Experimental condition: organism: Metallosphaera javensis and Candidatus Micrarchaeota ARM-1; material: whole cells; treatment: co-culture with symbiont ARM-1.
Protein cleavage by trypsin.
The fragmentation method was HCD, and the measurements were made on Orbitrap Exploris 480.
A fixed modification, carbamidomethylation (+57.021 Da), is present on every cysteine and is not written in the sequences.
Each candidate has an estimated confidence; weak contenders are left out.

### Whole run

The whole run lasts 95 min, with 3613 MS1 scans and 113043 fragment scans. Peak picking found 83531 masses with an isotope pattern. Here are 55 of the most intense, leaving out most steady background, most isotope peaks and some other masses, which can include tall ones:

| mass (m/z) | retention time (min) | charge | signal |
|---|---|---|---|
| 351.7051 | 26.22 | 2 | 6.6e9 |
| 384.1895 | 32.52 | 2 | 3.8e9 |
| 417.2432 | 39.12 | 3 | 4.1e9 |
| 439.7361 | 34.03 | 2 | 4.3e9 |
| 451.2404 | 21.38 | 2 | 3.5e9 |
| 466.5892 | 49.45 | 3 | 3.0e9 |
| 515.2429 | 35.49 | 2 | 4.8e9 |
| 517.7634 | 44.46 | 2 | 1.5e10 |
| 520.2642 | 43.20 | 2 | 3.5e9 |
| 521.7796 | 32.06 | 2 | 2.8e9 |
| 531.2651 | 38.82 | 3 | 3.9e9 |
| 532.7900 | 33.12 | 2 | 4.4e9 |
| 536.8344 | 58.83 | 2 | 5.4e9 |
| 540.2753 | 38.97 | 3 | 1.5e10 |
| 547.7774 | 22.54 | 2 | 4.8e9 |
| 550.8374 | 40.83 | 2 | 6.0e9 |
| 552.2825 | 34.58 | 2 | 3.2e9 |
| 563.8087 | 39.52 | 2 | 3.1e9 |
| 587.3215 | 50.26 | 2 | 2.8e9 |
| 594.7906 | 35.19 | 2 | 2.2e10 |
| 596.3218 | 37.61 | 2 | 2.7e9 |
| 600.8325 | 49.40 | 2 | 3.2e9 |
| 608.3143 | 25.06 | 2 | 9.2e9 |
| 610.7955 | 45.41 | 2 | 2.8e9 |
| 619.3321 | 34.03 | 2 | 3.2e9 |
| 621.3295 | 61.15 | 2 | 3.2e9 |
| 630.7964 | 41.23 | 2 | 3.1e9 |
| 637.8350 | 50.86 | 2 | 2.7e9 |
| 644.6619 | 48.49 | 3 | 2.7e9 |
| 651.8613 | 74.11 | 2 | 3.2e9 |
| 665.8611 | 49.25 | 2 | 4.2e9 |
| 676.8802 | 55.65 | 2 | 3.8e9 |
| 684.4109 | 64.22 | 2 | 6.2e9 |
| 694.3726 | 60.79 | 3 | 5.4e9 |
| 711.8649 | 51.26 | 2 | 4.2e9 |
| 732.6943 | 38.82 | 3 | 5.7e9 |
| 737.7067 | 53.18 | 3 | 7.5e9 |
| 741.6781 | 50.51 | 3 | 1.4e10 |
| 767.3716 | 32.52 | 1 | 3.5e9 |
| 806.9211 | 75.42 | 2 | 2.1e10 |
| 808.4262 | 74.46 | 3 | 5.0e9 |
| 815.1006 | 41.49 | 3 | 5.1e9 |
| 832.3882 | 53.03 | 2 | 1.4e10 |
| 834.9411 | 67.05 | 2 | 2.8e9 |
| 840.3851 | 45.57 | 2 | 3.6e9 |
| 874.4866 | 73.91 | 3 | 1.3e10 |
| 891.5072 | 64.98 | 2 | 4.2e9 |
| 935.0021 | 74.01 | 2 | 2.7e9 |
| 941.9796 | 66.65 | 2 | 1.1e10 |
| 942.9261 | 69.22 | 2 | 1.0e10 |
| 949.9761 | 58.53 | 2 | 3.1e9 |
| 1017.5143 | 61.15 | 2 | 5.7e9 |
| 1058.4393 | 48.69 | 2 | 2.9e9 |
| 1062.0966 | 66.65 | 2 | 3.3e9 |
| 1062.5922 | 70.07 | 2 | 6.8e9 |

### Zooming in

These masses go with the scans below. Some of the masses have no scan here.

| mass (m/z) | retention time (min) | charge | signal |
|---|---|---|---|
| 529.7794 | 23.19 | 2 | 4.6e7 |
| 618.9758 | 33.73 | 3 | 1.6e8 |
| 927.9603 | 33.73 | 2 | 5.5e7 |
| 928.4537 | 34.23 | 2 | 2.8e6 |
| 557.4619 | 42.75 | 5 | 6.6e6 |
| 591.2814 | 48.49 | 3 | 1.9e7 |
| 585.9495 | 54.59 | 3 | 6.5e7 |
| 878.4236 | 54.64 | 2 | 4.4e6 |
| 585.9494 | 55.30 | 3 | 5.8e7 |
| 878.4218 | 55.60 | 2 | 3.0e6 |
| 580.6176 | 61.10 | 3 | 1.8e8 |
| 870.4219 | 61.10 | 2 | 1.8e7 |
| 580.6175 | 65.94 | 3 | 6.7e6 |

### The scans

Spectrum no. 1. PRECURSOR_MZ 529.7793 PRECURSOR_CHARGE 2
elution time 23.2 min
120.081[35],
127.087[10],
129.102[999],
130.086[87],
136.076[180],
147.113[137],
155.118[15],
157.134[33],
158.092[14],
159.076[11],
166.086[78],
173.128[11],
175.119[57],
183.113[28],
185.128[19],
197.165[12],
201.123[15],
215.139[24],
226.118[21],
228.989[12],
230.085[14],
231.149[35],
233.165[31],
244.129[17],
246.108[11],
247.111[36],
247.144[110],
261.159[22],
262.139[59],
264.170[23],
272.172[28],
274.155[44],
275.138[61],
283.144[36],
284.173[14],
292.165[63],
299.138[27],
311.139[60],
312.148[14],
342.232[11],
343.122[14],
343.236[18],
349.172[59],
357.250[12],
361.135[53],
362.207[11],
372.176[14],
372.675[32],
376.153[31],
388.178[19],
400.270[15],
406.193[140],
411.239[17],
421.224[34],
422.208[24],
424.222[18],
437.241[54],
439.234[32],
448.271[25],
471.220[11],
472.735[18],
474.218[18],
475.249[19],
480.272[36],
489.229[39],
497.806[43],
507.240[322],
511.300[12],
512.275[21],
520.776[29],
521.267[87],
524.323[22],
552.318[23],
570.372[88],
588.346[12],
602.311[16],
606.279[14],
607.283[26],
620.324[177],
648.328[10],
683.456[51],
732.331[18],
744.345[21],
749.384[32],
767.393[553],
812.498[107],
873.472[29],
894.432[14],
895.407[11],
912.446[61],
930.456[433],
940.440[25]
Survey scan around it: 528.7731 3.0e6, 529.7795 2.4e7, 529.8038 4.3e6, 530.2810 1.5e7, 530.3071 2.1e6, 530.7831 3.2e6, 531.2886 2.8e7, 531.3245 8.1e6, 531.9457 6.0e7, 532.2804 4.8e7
Sequence: KYFITGSDK, 99%
Fragment matches: F immonium at 120.081; y1-H2O at 129.102; y1-NH3 at 130.086; Y immonium at 136.076; y1 at 147.113; int(TG) at 159.076; int(IT) at 215.139; int(FI-CO) at 233.165; y2-H2O at 244.129; int(TGS) at 246.108; int(FI) at 261.159; y2 at 262.139; a2 at 264.170; b2-H2O at 274.155; b2-NH3 at 275.138; int(YF-CO) at 283.144; b2 at 292.165; int(YF) at 311.139; y3 at 349.172; int(TGSD) at 361.135; int(FIT) at 362.207; y4-H2O at 388.178; y4 at 406.193; a3 at 411.239; b3-H2O at 421.224; b3-NH3 at 422.208; int(YFI) at 424.222; b3 at 439.234; y5-H2O at 489.229; y5 at 507.240; parent-H2O^2+ at 520.776; parent-NH3^2+ at 521.267; a4 at 524.323; b4 at 552.318; y6-H2O at 602.311; y6 at 620.324; y7-H2O at 749.384; y7 at 767.393; b8-H2O at 894.432; b8 at 912.446; y8 at 930.456

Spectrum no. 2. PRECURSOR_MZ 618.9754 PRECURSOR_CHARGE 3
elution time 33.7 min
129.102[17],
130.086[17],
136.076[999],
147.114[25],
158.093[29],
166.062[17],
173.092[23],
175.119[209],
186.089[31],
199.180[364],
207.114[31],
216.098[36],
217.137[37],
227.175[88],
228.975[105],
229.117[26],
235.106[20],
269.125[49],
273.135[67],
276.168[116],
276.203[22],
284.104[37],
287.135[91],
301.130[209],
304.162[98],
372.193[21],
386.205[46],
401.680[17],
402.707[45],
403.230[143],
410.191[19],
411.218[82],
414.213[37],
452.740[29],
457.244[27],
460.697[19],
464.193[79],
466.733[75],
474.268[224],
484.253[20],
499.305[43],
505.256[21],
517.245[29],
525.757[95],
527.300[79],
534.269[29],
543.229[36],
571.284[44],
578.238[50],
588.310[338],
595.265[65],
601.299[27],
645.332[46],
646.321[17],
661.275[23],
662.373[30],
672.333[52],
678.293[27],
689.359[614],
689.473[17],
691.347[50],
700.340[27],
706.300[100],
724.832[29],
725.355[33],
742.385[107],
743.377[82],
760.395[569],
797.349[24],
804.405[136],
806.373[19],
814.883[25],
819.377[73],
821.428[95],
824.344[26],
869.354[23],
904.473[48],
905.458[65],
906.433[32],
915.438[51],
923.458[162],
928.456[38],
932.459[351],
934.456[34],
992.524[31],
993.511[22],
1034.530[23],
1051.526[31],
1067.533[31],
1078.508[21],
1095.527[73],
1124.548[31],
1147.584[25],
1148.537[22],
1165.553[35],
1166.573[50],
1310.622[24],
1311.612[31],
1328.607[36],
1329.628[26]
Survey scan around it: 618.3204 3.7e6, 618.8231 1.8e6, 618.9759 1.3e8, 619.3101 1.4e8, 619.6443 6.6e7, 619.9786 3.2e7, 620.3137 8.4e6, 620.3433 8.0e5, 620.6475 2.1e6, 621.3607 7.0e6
Sequence: LIYHYNQYATNAVER, 99%
Fragment matches: Y immonium at 136.076; y1-NH3 at 158.093; int(AT) at 173.092; y1 at 175.119; int(NA) at 186.089; a2 at 199.180; int(YA-CO) at 207.114; int(TN) at 216.098; b2 at 227.175; int(VE) at 229.117; int(YA) at 235.106; int(YH-CO) at 273.135; y2-NH3 at 287.135; int(YH) at 301.130; y2 at 304.162; y7-NH3^2+ at 372.193; y3-NH3 at 386.205; b6^2+ at 402.707; y3 at 403.230; int(IYH) at 414.213; y4-NH3 at 457.244; int(YHY) at 464.193; b7^2+ at 466.733; y4 at 474.268; a4 at 499.305; b4 at 527.300; int(HYNQ) at 543.229; y5-NH3 at 571.284; int(YHYN) at 578.238; y5 at 588.310; y6-NH3 at 672.333; y6 at 689.359; y12-NH3^2+ at 724.832; y7-H2O at 742.385; y7-NH3 at 743.377; y7 at 760.395; b6 at 804.405; y13-NH3^2+ at 806.373; y13^2+ at 814.883; a7 at 904.473; y8-H2O at 905.458; y8-NH3 at 906.433; b7-NH3 at 915.438; y8 at 923.458; b7 at 932.459; y9 at 1051.526; a8 at 1067.533; b8-NH3 at 1078.508; b8 at 1095.527; y10 at 1165.553; b9 at 1166.573; y11-H2O at 1310.622; y11-NH3 at 1311.612

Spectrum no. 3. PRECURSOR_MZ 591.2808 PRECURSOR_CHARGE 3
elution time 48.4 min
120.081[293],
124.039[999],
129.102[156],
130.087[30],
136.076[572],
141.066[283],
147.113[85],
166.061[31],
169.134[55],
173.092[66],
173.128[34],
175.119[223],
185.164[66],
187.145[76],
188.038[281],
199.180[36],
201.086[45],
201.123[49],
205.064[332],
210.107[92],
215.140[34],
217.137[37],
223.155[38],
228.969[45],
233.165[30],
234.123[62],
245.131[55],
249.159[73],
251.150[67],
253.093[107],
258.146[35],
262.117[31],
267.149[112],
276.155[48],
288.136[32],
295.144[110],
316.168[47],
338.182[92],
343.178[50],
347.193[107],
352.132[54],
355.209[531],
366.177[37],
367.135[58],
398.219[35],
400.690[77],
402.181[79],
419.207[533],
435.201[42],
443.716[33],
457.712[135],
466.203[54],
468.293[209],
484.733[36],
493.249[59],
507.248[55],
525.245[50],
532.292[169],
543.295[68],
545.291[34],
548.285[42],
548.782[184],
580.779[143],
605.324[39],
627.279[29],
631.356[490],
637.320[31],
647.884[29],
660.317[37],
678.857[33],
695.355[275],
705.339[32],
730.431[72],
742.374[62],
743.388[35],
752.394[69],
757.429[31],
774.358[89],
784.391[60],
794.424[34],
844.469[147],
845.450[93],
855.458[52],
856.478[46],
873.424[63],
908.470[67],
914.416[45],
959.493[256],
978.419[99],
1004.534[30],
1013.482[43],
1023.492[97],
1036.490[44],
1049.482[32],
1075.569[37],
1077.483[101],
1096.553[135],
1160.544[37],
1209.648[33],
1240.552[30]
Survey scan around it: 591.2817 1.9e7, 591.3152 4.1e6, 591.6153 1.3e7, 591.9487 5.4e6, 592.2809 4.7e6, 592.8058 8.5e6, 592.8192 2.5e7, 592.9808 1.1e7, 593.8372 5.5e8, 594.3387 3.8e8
Sequence: GM[Oxidation]FFIHDNVYIPM[Oxidation]R, 99%
Fragment matches: F immonium at 120.081; Y immonium at 136.076; b2-CH4SO at 141.066; y1 at 175.119; b2 at 205.064; y3^2+ at 210.107; b3-CH4SO at 288.136; b3 at 352.132; y3-CH4SO at 355.209; int(IHD) at 366.177; int(HDN) at 367.135; int(FIH) at 398.219; y3-NH3 at 402.181; y3 at 419.207; b4-CH4SO at 435.201; int(HDNV) at 466.203; y4-CH4SO at 468.293; y4 at 532.292; int(FFIH) at 545.291; b5-CH4SO at 548.285; y9-CH4SO^2+ at 548.782; y9^2+ at 580.779; y10-CH4SO^2+ at 605.324; y5-CH4SO at 631.356; y10^2+ at 637.320; y5 at 695.355; y12-CH4SO^2+ at 752.394; y12^2+ at 784.391; y6 at 794.424; y7-CH4SO at 844.469; y7 at 908.470; b8-CH4SO at 914.416; y8-CH4SO at 959.493; b8 at 978.419; b9-CH4SO at 1013.482; y8 at 1023.492; a9 at 1049.482; b9 at 1077.483; y9-CH4SO at 1096.553; y9 at 1160.544; b10 at 1240.552

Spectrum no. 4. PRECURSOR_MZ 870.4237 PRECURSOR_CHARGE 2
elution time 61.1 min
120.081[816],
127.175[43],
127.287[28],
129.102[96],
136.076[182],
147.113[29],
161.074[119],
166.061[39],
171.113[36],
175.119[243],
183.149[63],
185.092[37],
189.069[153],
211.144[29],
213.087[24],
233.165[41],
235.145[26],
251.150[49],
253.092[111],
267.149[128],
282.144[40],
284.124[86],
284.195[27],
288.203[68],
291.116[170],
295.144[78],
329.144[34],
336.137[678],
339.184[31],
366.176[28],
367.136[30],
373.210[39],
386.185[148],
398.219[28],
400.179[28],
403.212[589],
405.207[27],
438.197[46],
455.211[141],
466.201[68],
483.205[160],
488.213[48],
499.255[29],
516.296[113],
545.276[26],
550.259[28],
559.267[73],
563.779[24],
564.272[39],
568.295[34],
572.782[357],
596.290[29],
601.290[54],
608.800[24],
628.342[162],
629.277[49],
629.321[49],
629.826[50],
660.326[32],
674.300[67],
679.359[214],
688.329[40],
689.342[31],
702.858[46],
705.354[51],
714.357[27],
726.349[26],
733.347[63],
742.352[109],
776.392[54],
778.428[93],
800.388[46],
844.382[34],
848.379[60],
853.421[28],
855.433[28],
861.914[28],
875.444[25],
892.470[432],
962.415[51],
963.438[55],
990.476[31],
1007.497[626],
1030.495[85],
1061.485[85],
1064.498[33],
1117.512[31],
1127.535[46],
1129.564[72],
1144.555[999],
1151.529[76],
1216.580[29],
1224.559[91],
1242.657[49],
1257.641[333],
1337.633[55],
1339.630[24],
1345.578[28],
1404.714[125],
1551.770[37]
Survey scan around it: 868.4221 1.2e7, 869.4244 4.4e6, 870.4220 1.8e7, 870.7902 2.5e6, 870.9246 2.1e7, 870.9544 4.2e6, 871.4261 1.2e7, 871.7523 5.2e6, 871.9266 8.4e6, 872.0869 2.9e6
Sequence: GMFFIHDNVYIPMR, 99%
Fragment matches: F immonium at 120.081; Y immonium at 136.076; a2 at 161.074; y1 at 175.119; int(IP-CO) at 183.149; b2 at 189.069; int(IP) at 211.144; int(IH) at 251.150; int(HD) at 253.092; int(FF-CO) at 267.149; int(FF) at 295.144; int(DNV) at 329.144; b3 at 336.137; int(IHD) at 366.176; int(HDN) at 367.136; y3-NH3 at 386.185; int(FIH) at 398.219; y3 at 403.212; a4 at 455.211; int(HDNV) at 466.201; b4 at 483.205; y4 at 516.296; y9-H2O^2+ at 563.779; y9-NH3^2+ at 564.272; a5 at 568.295; y9^2+ at 572.782; b5 at 596.290; y10^2+ at 629.321; y10^2+ isotope at 629.826; y5 at 679.359; y11^2+ at 702.858; a6 at 705.354; b6 at 733.347; y12^2+ at 776.392; y6 at 778.428; b7 at 848.379; parent-NH3^2+ at 861.914; y7-NH3 at 875.444; y7 at 892.470; b8 at 962.415; y8-NH3 at 990.476; y8 at 1007.497; b9 at 1061.485; y9-NH3 at 1127.535; y9 at 1144.555; b10 at 1224.559; y10 at 1257.641; b11 at 1337.633; y11 at 1404.714; y12 at 1551.770

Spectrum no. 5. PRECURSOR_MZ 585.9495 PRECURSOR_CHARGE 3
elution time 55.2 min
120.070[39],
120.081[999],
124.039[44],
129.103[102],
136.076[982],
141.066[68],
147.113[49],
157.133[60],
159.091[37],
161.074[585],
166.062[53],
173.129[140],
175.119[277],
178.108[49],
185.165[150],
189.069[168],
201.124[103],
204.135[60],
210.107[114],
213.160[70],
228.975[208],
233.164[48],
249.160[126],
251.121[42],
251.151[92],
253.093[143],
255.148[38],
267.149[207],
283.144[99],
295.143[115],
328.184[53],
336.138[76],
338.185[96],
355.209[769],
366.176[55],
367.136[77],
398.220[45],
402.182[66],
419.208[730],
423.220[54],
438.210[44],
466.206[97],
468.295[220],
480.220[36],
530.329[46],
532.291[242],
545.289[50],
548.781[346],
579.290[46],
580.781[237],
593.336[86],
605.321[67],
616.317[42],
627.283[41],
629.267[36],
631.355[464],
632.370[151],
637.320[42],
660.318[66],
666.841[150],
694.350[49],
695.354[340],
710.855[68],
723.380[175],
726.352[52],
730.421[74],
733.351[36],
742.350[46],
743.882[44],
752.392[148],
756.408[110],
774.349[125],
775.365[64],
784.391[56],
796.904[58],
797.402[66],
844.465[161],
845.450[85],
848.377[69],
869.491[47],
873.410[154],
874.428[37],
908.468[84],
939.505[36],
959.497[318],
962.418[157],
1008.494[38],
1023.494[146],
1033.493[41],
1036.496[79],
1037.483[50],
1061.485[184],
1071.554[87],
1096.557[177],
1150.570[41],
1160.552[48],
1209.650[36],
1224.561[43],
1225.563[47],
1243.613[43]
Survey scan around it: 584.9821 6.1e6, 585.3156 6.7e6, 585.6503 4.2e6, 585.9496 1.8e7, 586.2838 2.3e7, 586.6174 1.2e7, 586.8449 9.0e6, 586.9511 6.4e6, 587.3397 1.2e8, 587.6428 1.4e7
Against scan 3, this peptide measures about 15.99 Da lighter. Shared peaks include scan 3's y4, y5, y7, y8, y9, y9^2+, y10^2+ and y12^2+. Shifted by that mass: scan 3's b2 to 189.069, b3 to 336.138, b8 to 962.418, b9 to 1061.485, b10 to 1224.561.
Sequence: GMFFIHDNVYIPM[Oxidation]R, 99%
Fragment matches: F immonium at 120.081; Y immonium at 136.076; a2 at 161.074; y1 at 175.119; y3-CH4SO^2+ at 178.108; b2 at 189.069; y3^2+ at 210.107; int(IH) at 251.151; int(HD) at 253.093; int(FF-CO) at 267.149; int(FF) at 295.143; b3 at 336.138; y3-CH4SO at 355.209; int(IHD) at 366.176; int(HDN) at 367.136; int(FIH) at 398.220; y3-NH3 at 402.182; y3 at 419.208; int(HDNV) at 466.206; y4-CH4SO at 468.295; int(IHDN) at 480.220; y4 at 532.291; int(FFIH) at 545.289; y9-CH4SO^2+ at 548.781; y9^2+ at 580.781; y10-CH4SO^2+ at 605.321; y5-CH4SO at 631.355; y10^2+ at 637.320; b11-H2O^2+ at 660.318; y5 at 695.354; y11^2+ at 710.855; y6-CH4SO at 730.421; b6 at 733.351; y12-CH4SO^2+ at 752.392; y12^2+ at 784.391; y7-CH4SO at 844.465; b7 at 848.377; y7 at 908.468; y8-CH4SO at 959.497; b8 at 962.418; y8 at 1023.494; a9 at 1033.493; b9 at 1061.485; y9-CH4SO at 1096.557; y9 at 1160.552; b10 at 1224.561; b10 isotope at 1225.563

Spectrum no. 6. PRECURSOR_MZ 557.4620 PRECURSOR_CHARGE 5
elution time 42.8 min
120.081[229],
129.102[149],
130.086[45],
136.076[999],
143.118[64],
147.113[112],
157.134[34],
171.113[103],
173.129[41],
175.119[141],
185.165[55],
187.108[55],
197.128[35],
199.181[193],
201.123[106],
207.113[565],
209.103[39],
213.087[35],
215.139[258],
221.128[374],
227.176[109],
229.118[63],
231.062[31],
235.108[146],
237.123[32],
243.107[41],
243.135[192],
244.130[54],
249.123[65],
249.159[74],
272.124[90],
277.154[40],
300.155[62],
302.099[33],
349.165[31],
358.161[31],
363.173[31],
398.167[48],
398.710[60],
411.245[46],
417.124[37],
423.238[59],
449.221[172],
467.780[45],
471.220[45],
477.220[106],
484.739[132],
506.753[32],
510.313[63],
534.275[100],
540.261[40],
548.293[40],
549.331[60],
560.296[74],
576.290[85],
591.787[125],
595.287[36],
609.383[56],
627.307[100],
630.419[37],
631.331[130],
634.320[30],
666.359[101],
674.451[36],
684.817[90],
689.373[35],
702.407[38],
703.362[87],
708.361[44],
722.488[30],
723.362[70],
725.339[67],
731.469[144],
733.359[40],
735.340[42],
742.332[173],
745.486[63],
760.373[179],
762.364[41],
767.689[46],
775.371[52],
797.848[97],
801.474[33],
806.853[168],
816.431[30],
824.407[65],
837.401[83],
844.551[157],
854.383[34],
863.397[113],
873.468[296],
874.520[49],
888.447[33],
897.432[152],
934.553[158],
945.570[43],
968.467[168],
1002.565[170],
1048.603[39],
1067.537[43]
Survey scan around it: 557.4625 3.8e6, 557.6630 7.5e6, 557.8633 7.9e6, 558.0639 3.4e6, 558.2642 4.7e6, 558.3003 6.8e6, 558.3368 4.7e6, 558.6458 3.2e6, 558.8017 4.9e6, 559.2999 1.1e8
Sequence: AYTFPHNQVLEDDADVAHEAHTFR, 99%
Fragment matches: F immonium at 120.081; Y immonium at 136.076; int(VA-CO) at 143.118; int(VA) at 171.113; y1 at 175.119; a2 at 207.113; int(AH) at 209.103; int(LE-CO) at 215.139; int(TF-CO) at 221.128; int(DD) at 231.062; b2 at 235.108; int(NQ) at 243.107; int(LE) at 243.135; int(TF) at 249.123; int(DDA) at 302.099; int(PHN) at 349.165; int(LED) at 358.161; int(DDAD) at 417.124; y3 at 423.238; y7^2+ at 449.221; b8-H2O^2+ at 471.220; int(PHNQ) at 477.220; y8^2+ at 484.739; y9^2+ at 534.275; y4 at 560.296; int(PHNQV) at 576.290; y10^2+ at 591.787; y11^2+ at 627.307; y5 at 631.331; y12^2+ at 684.817; int(PHNQVL) at 689.373; y19^3+ at 735.340; y13^2+ at 742.332; y6 at 760.373; y20^3+ at 767.689; y14-H2O^2+ at 797.848; y14^2+ at 806.853; y15-H2O^2+ at 854.383; y15^2+ at 863.397; y7 at 897.432; y8 at 968.467; y9 at 1067.537

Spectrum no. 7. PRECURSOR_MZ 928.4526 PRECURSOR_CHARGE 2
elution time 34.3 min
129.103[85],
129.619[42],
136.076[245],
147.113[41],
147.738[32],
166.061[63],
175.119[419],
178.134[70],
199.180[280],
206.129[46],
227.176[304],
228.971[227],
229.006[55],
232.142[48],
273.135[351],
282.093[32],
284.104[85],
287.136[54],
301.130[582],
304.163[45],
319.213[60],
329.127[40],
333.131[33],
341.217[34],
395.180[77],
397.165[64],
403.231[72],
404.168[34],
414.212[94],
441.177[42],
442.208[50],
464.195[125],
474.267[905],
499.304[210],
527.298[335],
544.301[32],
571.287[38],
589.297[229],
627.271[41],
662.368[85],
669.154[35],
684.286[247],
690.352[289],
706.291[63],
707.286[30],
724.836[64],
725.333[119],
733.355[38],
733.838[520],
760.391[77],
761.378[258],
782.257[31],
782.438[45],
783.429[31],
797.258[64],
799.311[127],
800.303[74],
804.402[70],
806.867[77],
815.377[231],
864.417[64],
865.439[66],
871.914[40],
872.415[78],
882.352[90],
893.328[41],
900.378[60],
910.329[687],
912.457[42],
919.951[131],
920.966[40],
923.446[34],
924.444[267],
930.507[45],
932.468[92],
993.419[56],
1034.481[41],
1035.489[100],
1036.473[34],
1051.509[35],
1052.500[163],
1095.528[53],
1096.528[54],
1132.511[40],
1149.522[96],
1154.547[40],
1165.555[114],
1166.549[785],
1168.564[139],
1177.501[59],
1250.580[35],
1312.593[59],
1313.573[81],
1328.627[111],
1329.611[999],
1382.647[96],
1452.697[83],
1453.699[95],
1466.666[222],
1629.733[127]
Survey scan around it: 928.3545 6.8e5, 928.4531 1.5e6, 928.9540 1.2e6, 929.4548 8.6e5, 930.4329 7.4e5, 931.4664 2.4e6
Relative to scan 2, the neutral mass is about 0.99 Da heavier. Shared peaks include scan 2's b6, b7, b8, b9, y1, y2, y3 and y4. Shifted by that mass, divided by the ion's charge: that scan's y5 to 589.297, y7 to 761.378, y8 to 924.444, y9 to 1052.500, y13^2+ to 815.377.
Sequence: LIYHYNQYATN[Deamidated]AVER, 99%
Fragment matches: Y immonium at 136.076; y1 at 175.119; a2 at 199.180; b2 at 227.176; int(YH-CO) at 273.135; y2-NH3 at 287.136; int(YH) at 301.130; y2 at 304.163; y3 at 403.231; int(IYH) at 414.212; int(YHY) at 464.195; y4 at 474.267; a4 at 499.304; b4 at 527.298; y5-H2O at 571.287; y5 at 589.297; a5 at 662.368; b5 at 690.352; y12-H2O^2+ at 724.836; y12-NH3^2+ at 725.333; y12^2+ at 733.838; y7 at 761.378; b6 at 804.402; y13-NH3^2+ at 806.867; y13^2+ at 815.377; y14^2+ at 871.914; y14^2+ isotope at 872.415; parent-NH3^2+ at 919.951; y8 at 924.444; b7 at 932.468; y9-H2O at 1034.481; y9-NH3 at 1035.489; y9 at 1052.500; b8 at 1095.528; b8 isotope at 1096.528; b9-NH3 at 1149.522; b9 at 1166.549; b10-NH3 at 1250.580; y11-NH3 at 1312.593; y11 at 1329.611; b11 at 1382.647; b12 at 1453.699; y12 at 1466.666; y13 at 1629.733

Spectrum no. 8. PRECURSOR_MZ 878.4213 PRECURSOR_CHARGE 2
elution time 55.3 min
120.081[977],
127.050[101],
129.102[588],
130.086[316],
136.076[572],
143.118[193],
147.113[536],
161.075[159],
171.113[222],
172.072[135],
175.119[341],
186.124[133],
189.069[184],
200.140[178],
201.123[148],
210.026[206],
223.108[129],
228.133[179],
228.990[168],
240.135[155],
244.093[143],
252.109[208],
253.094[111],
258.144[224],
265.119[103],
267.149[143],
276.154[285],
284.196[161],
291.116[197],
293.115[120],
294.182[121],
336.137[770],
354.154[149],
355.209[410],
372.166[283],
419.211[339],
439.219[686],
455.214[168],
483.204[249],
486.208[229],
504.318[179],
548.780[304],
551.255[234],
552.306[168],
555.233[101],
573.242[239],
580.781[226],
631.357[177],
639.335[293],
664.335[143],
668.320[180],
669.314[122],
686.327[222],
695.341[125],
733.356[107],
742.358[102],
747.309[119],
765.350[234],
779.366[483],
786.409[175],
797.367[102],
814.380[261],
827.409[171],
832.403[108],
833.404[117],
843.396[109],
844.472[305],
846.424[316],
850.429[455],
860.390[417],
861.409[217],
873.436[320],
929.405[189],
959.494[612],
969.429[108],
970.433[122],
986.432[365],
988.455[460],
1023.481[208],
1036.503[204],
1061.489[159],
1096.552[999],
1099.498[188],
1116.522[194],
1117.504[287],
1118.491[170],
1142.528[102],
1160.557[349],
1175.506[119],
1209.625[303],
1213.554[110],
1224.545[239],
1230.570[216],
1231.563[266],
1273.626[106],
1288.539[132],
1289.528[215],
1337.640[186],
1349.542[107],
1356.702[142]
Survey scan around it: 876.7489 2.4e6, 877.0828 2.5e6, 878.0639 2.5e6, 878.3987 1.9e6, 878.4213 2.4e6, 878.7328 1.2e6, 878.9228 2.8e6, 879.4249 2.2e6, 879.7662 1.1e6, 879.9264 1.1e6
Same neutral mass as scan 5, in a different charge state and at about the same time. Recurring here: that scan's b9, b10, y1, y3, y5, y8, y9 and y9^2+.
Sequence: GMFFIHDNVYIPM[Oxidation]R, 99%
Fragment matches: F immonium at 120.081; Y immonium at 136.076; a2 at 161.075; y1 at 175.119; b2 at 189.069; b3 at 336.137; y3-CH4SO at 355.209; y3 at 419.211; a4 at 455.214; b4 at 483.204; y9-CH4SO^2+ at 548.780; y9^2+ at 580.781; y5-CH4SO at 631.357; b11^2+ at 669.314; y5 at 695.341; b6 at 733.356; y7-CH4SO at 844.472; parent-CH4SO^2+ at 846.424; y8-CH4SO at 959.494; y8 at 1023.481; b9 at 1061.489; y9-CH4SO at 1096.552; y9-H2O at 1142.528; y9 at 1160.557; b10 at 1224.545; y10 at 1273.626; b11 at 1337.640; y11-CH4SO at 1356.702

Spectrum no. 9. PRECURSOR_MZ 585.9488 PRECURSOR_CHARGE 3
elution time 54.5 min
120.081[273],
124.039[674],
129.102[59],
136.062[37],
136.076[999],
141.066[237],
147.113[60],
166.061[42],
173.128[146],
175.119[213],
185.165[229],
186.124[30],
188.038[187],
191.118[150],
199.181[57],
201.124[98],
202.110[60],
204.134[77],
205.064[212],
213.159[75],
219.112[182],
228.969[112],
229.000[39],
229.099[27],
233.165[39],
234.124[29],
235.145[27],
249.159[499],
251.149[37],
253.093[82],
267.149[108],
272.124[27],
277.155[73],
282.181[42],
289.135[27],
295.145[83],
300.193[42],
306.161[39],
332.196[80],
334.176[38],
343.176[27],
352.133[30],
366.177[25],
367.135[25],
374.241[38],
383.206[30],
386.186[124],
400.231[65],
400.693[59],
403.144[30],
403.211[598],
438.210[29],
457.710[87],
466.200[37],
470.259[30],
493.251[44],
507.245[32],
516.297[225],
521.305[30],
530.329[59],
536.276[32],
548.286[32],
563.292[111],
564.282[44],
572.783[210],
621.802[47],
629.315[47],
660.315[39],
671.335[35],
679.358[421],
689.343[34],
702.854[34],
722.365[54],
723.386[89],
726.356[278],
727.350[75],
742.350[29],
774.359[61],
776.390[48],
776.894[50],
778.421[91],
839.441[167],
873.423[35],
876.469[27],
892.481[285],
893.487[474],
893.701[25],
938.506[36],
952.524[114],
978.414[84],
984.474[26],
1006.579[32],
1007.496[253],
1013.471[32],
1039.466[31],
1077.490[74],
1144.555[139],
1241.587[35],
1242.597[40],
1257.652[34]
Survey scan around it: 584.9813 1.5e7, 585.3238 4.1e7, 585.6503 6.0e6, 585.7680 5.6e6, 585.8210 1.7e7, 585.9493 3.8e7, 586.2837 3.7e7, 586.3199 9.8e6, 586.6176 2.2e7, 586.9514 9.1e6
Relative to scan 3, the neutral mass is about 16.00 Da lighter. The peaks in common include scan 3's b2, b3, b8, b9 and y1. Shifted by that mass, divided by the ion's charge: scan 3's y3 to 403.211, y3^2+ to 202.110, y4 to 516.297, y5 to 679.358, y6 to 778.421.
Sequence: GM[Oxidation]FFIHDNVYIPMR, 99%
Fragment matches: F immonium at 120.081; Y immonium at 136.076; b2-CH4SO at 141.066; y1 at 175.119; y3^2+ at 202.110; b2 at 205.064; int(PM) at 229.099; int(YI-CO) at 249.159; int(IH) at 251.149; int(HD) at 253.093; int(FF-CO) at 267.149; int(YI) at 277.155; y2-NH3 at 289.135; int(FF) at 295.145; y2 at 306.161; b3 at 352.133; int(IHD) at 366.177; int(HDN) at 367.135; y3-NH3 at 386.186; y3 at 403.211; y4 at 516.297; b5-CH4SO at 548.286; y9^2+ at 572.783; y10^2+ at 629.315; y5 at 679.358; y11^2+ at 702.854; y12^2+ at 776.390; y12^2+ isotope at 776.894; y6 at 778.421; y7 at 892.481; b8 at 978.414; y8 at 1007.496; b9 at 1077.490; y9 at 1144.555; y10 at 1257.652

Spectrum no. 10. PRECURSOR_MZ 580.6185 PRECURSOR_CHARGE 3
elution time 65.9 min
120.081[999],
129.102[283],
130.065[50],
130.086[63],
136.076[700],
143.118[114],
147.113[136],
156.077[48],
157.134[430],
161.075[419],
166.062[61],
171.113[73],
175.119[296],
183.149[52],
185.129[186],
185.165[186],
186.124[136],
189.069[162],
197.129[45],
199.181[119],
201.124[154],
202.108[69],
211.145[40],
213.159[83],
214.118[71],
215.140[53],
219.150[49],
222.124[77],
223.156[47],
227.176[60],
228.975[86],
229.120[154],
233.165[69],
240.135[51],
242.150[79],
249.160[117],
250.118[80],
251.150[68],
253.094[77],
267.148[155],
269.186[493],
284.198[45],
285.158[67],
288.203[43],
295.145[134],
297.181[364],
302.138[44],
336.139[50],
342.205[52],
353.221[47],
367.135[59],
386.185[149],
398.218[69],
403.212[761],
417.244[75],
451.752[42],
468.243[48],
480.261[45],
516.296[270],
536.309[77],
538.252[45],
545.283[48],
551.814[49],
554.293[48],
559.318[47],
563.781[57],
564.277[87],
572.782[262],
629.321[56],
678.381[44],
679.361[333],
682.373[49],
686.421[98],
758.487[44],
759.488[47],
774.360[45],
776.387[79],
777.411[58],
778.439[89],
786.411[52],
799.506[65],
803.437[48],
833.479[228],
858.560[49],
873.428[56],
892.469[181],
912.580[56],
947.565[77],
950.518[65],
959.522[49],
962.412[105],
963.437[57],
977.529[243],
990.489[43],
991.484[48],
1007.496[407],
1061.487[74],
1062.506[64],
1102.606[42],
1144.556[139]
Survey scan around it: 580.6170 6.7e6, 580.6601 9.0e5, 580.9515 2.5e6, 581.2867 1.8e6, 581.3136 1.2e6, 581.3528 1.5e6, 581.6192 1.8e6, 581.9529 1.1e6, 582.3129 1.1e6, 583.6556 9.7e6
The same neutral mass as scan 4, in a different charge state, but 5 min later. Recurring here: that scan's y4, y5, y7, y8, y9, y9^2+, y10^2+ and y12^2+.
Sequence: GMFFIHDNVYIPMR, 99%
Fragment matches: F immonium at 120.081; Y immonium at 136.076; a2 at 161.075; y1 at 175.119; int(IP-CO) at 183.149; int(NV-CO) at 186.124; b2 at 189.069; y3^2+ at 202.108; int(IP) at 211.145; int(NV) at 214.118; int(IH-CO) at 223.156; int(IH) at 251.150; int(HD) at 253.094; int(FF-CO) at 267.148; int(FF) at 295.145; b3 at 336.139; int(HDN) at 367.135; y3-NH3 at 386.185; int(FIH) at 398.218; y3 at 403.212; y4 at 516.296; int(FFIH) at 545.283; y9-H2O^2+ at 563.781; y9^2+ at 572.782; y10^2+ at 629.321; y5 at 679.361; b13-H2O^2+ at 774.360; y12^2+ at 776.387; y7 at 892.469; b8 at 962.412; y8 at 1007.496; b9 at 1061.487; y9 at 1144.556

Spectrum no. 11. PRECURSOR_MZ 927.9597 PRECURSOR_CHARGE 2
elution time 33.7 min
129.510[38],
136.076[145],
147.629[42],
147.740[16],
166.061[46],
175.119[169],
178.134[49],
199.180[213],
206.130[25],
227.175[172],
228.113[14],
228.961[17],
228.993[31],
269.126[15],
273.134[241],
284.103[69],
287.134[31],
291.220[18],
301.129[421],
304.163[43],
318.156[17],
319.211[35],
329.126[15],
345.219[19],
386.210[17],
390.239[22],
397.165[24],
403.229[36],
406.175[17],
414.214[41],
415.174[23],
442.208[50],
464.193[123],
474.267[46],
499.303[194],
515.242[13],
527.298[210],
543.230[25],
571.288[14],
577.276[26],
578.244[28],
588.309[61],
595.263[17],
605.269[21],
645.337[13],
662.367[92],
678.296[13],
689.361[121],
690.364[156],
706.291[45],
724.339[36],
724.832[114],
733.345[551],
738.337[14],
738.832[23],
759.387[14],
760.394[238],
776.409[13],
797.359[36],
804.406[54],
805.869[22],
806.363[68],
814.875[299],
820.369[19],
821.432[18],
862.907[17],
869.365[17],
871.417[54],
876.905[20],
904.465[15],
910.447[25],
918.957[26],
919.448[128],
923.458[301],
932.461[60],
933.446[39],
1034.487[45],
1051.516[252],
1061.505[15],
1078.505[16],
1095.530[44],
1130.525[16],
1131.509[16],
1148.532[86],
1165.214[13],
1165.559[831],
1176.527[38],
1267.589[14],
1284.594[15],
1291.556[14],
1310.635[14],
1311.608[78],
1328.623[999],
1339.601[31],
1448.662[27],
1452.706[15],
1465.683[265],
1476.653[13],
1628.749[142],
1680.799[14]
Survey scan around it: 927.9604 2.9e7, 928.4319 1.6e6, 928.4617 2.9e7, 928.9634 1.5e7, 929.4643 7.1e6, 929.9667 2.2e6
The same neutral mass as scan 2, at another charge and at about the same time. Shared peaks include that scan's y4, y5, y6, y7, y8, y9, y10 and y13^2+.
Sequence: LIYHYNQYATNAVER, 99%
Fragment matches: Y immonium at 136.076; y1 at 175.119; a2 at 199.180; b2 at 227.175; int(YH-CO) at 273.134; y2-NH3 at 287.134; int(YH) at 301.129; y2 at 304.163; b3 at 390.239; y3 at 403.229; int(YNQ) at 406.175; int(IYH) at 414.214; int(HYN) at 415.174; int(YHY) at 464.193; y4 at 474.267; a4 at 499.303; b4 at 527.298; int(HYNQ) at 543.230; y5-NH3 at 571.288; int(IYHY) at 577.276; y5 at 588.309; a5 at 662.367; y6 at 689.361; b5 at 690.364; y12-H2O^2+ at 724.339; y12-NH3^2+ at 724.832; y12^2+ at 733.345; y7 at 760.394; a6 at 776.409; b6 at 804.406; y13-H2O^2+ at 805.869; y13-NH3^2+ at 806.363; y13^2+ at 814.875; y14-NH3^2+ at 862.907; y14^2+ at 871.417; a7 at 904.465; parent-H2O^2+ at 918.957; parent-NH3^2+ at 919.448; y8 at 923.458; b7 at 932.461; y9-NH3 at 1034.487; y9 at 1051.516; b8-NH3 at 1078.505; b8 at 1095.530; y10 at 1165.559; y11 at 1328.623; y12-NH3 at 1448.662; y12 at 1465.683; y13 at 1628.749; b14 at 1680.799

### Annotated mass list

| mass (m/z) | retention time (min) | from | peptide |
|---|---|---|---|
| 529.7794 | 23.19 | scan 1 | KYFITGSDK |
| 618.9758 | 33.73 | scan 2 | LIYHYNQYATNAVER |
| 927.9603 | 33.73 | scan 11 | LIYHYNQYATNAVER |
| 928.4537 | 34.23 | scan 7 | LIYHYNQYATN[Deamidated]AVER |
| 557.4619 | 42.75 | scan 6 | AYTFPHNQVLEDDADVAHEAHTFR |
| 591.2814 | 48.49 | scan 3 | GM[Oxidation]FFIHDNVYIPM[Oxidation]R |
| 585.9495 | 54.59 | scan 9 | GM[Oxidation]FFIHDNVYIPMR |
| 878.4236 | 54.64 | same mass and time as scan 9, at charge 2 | GM[Oxidation]FFIHDNVYIPMR |
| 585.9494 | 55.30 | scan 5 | GMFFIHDNVYIPM[Oxidation]R |
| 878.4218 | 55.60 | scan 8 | GMFFIHDNVYIPM[Oxidation]R |
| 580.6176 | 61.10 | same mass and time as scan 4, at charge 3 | GMFFIHDNVYIPMR |
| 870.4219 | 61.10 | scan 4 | GMFFIHDNVYIPMR |
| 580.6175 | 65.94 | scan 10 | GMFFIHDNVYIPMR |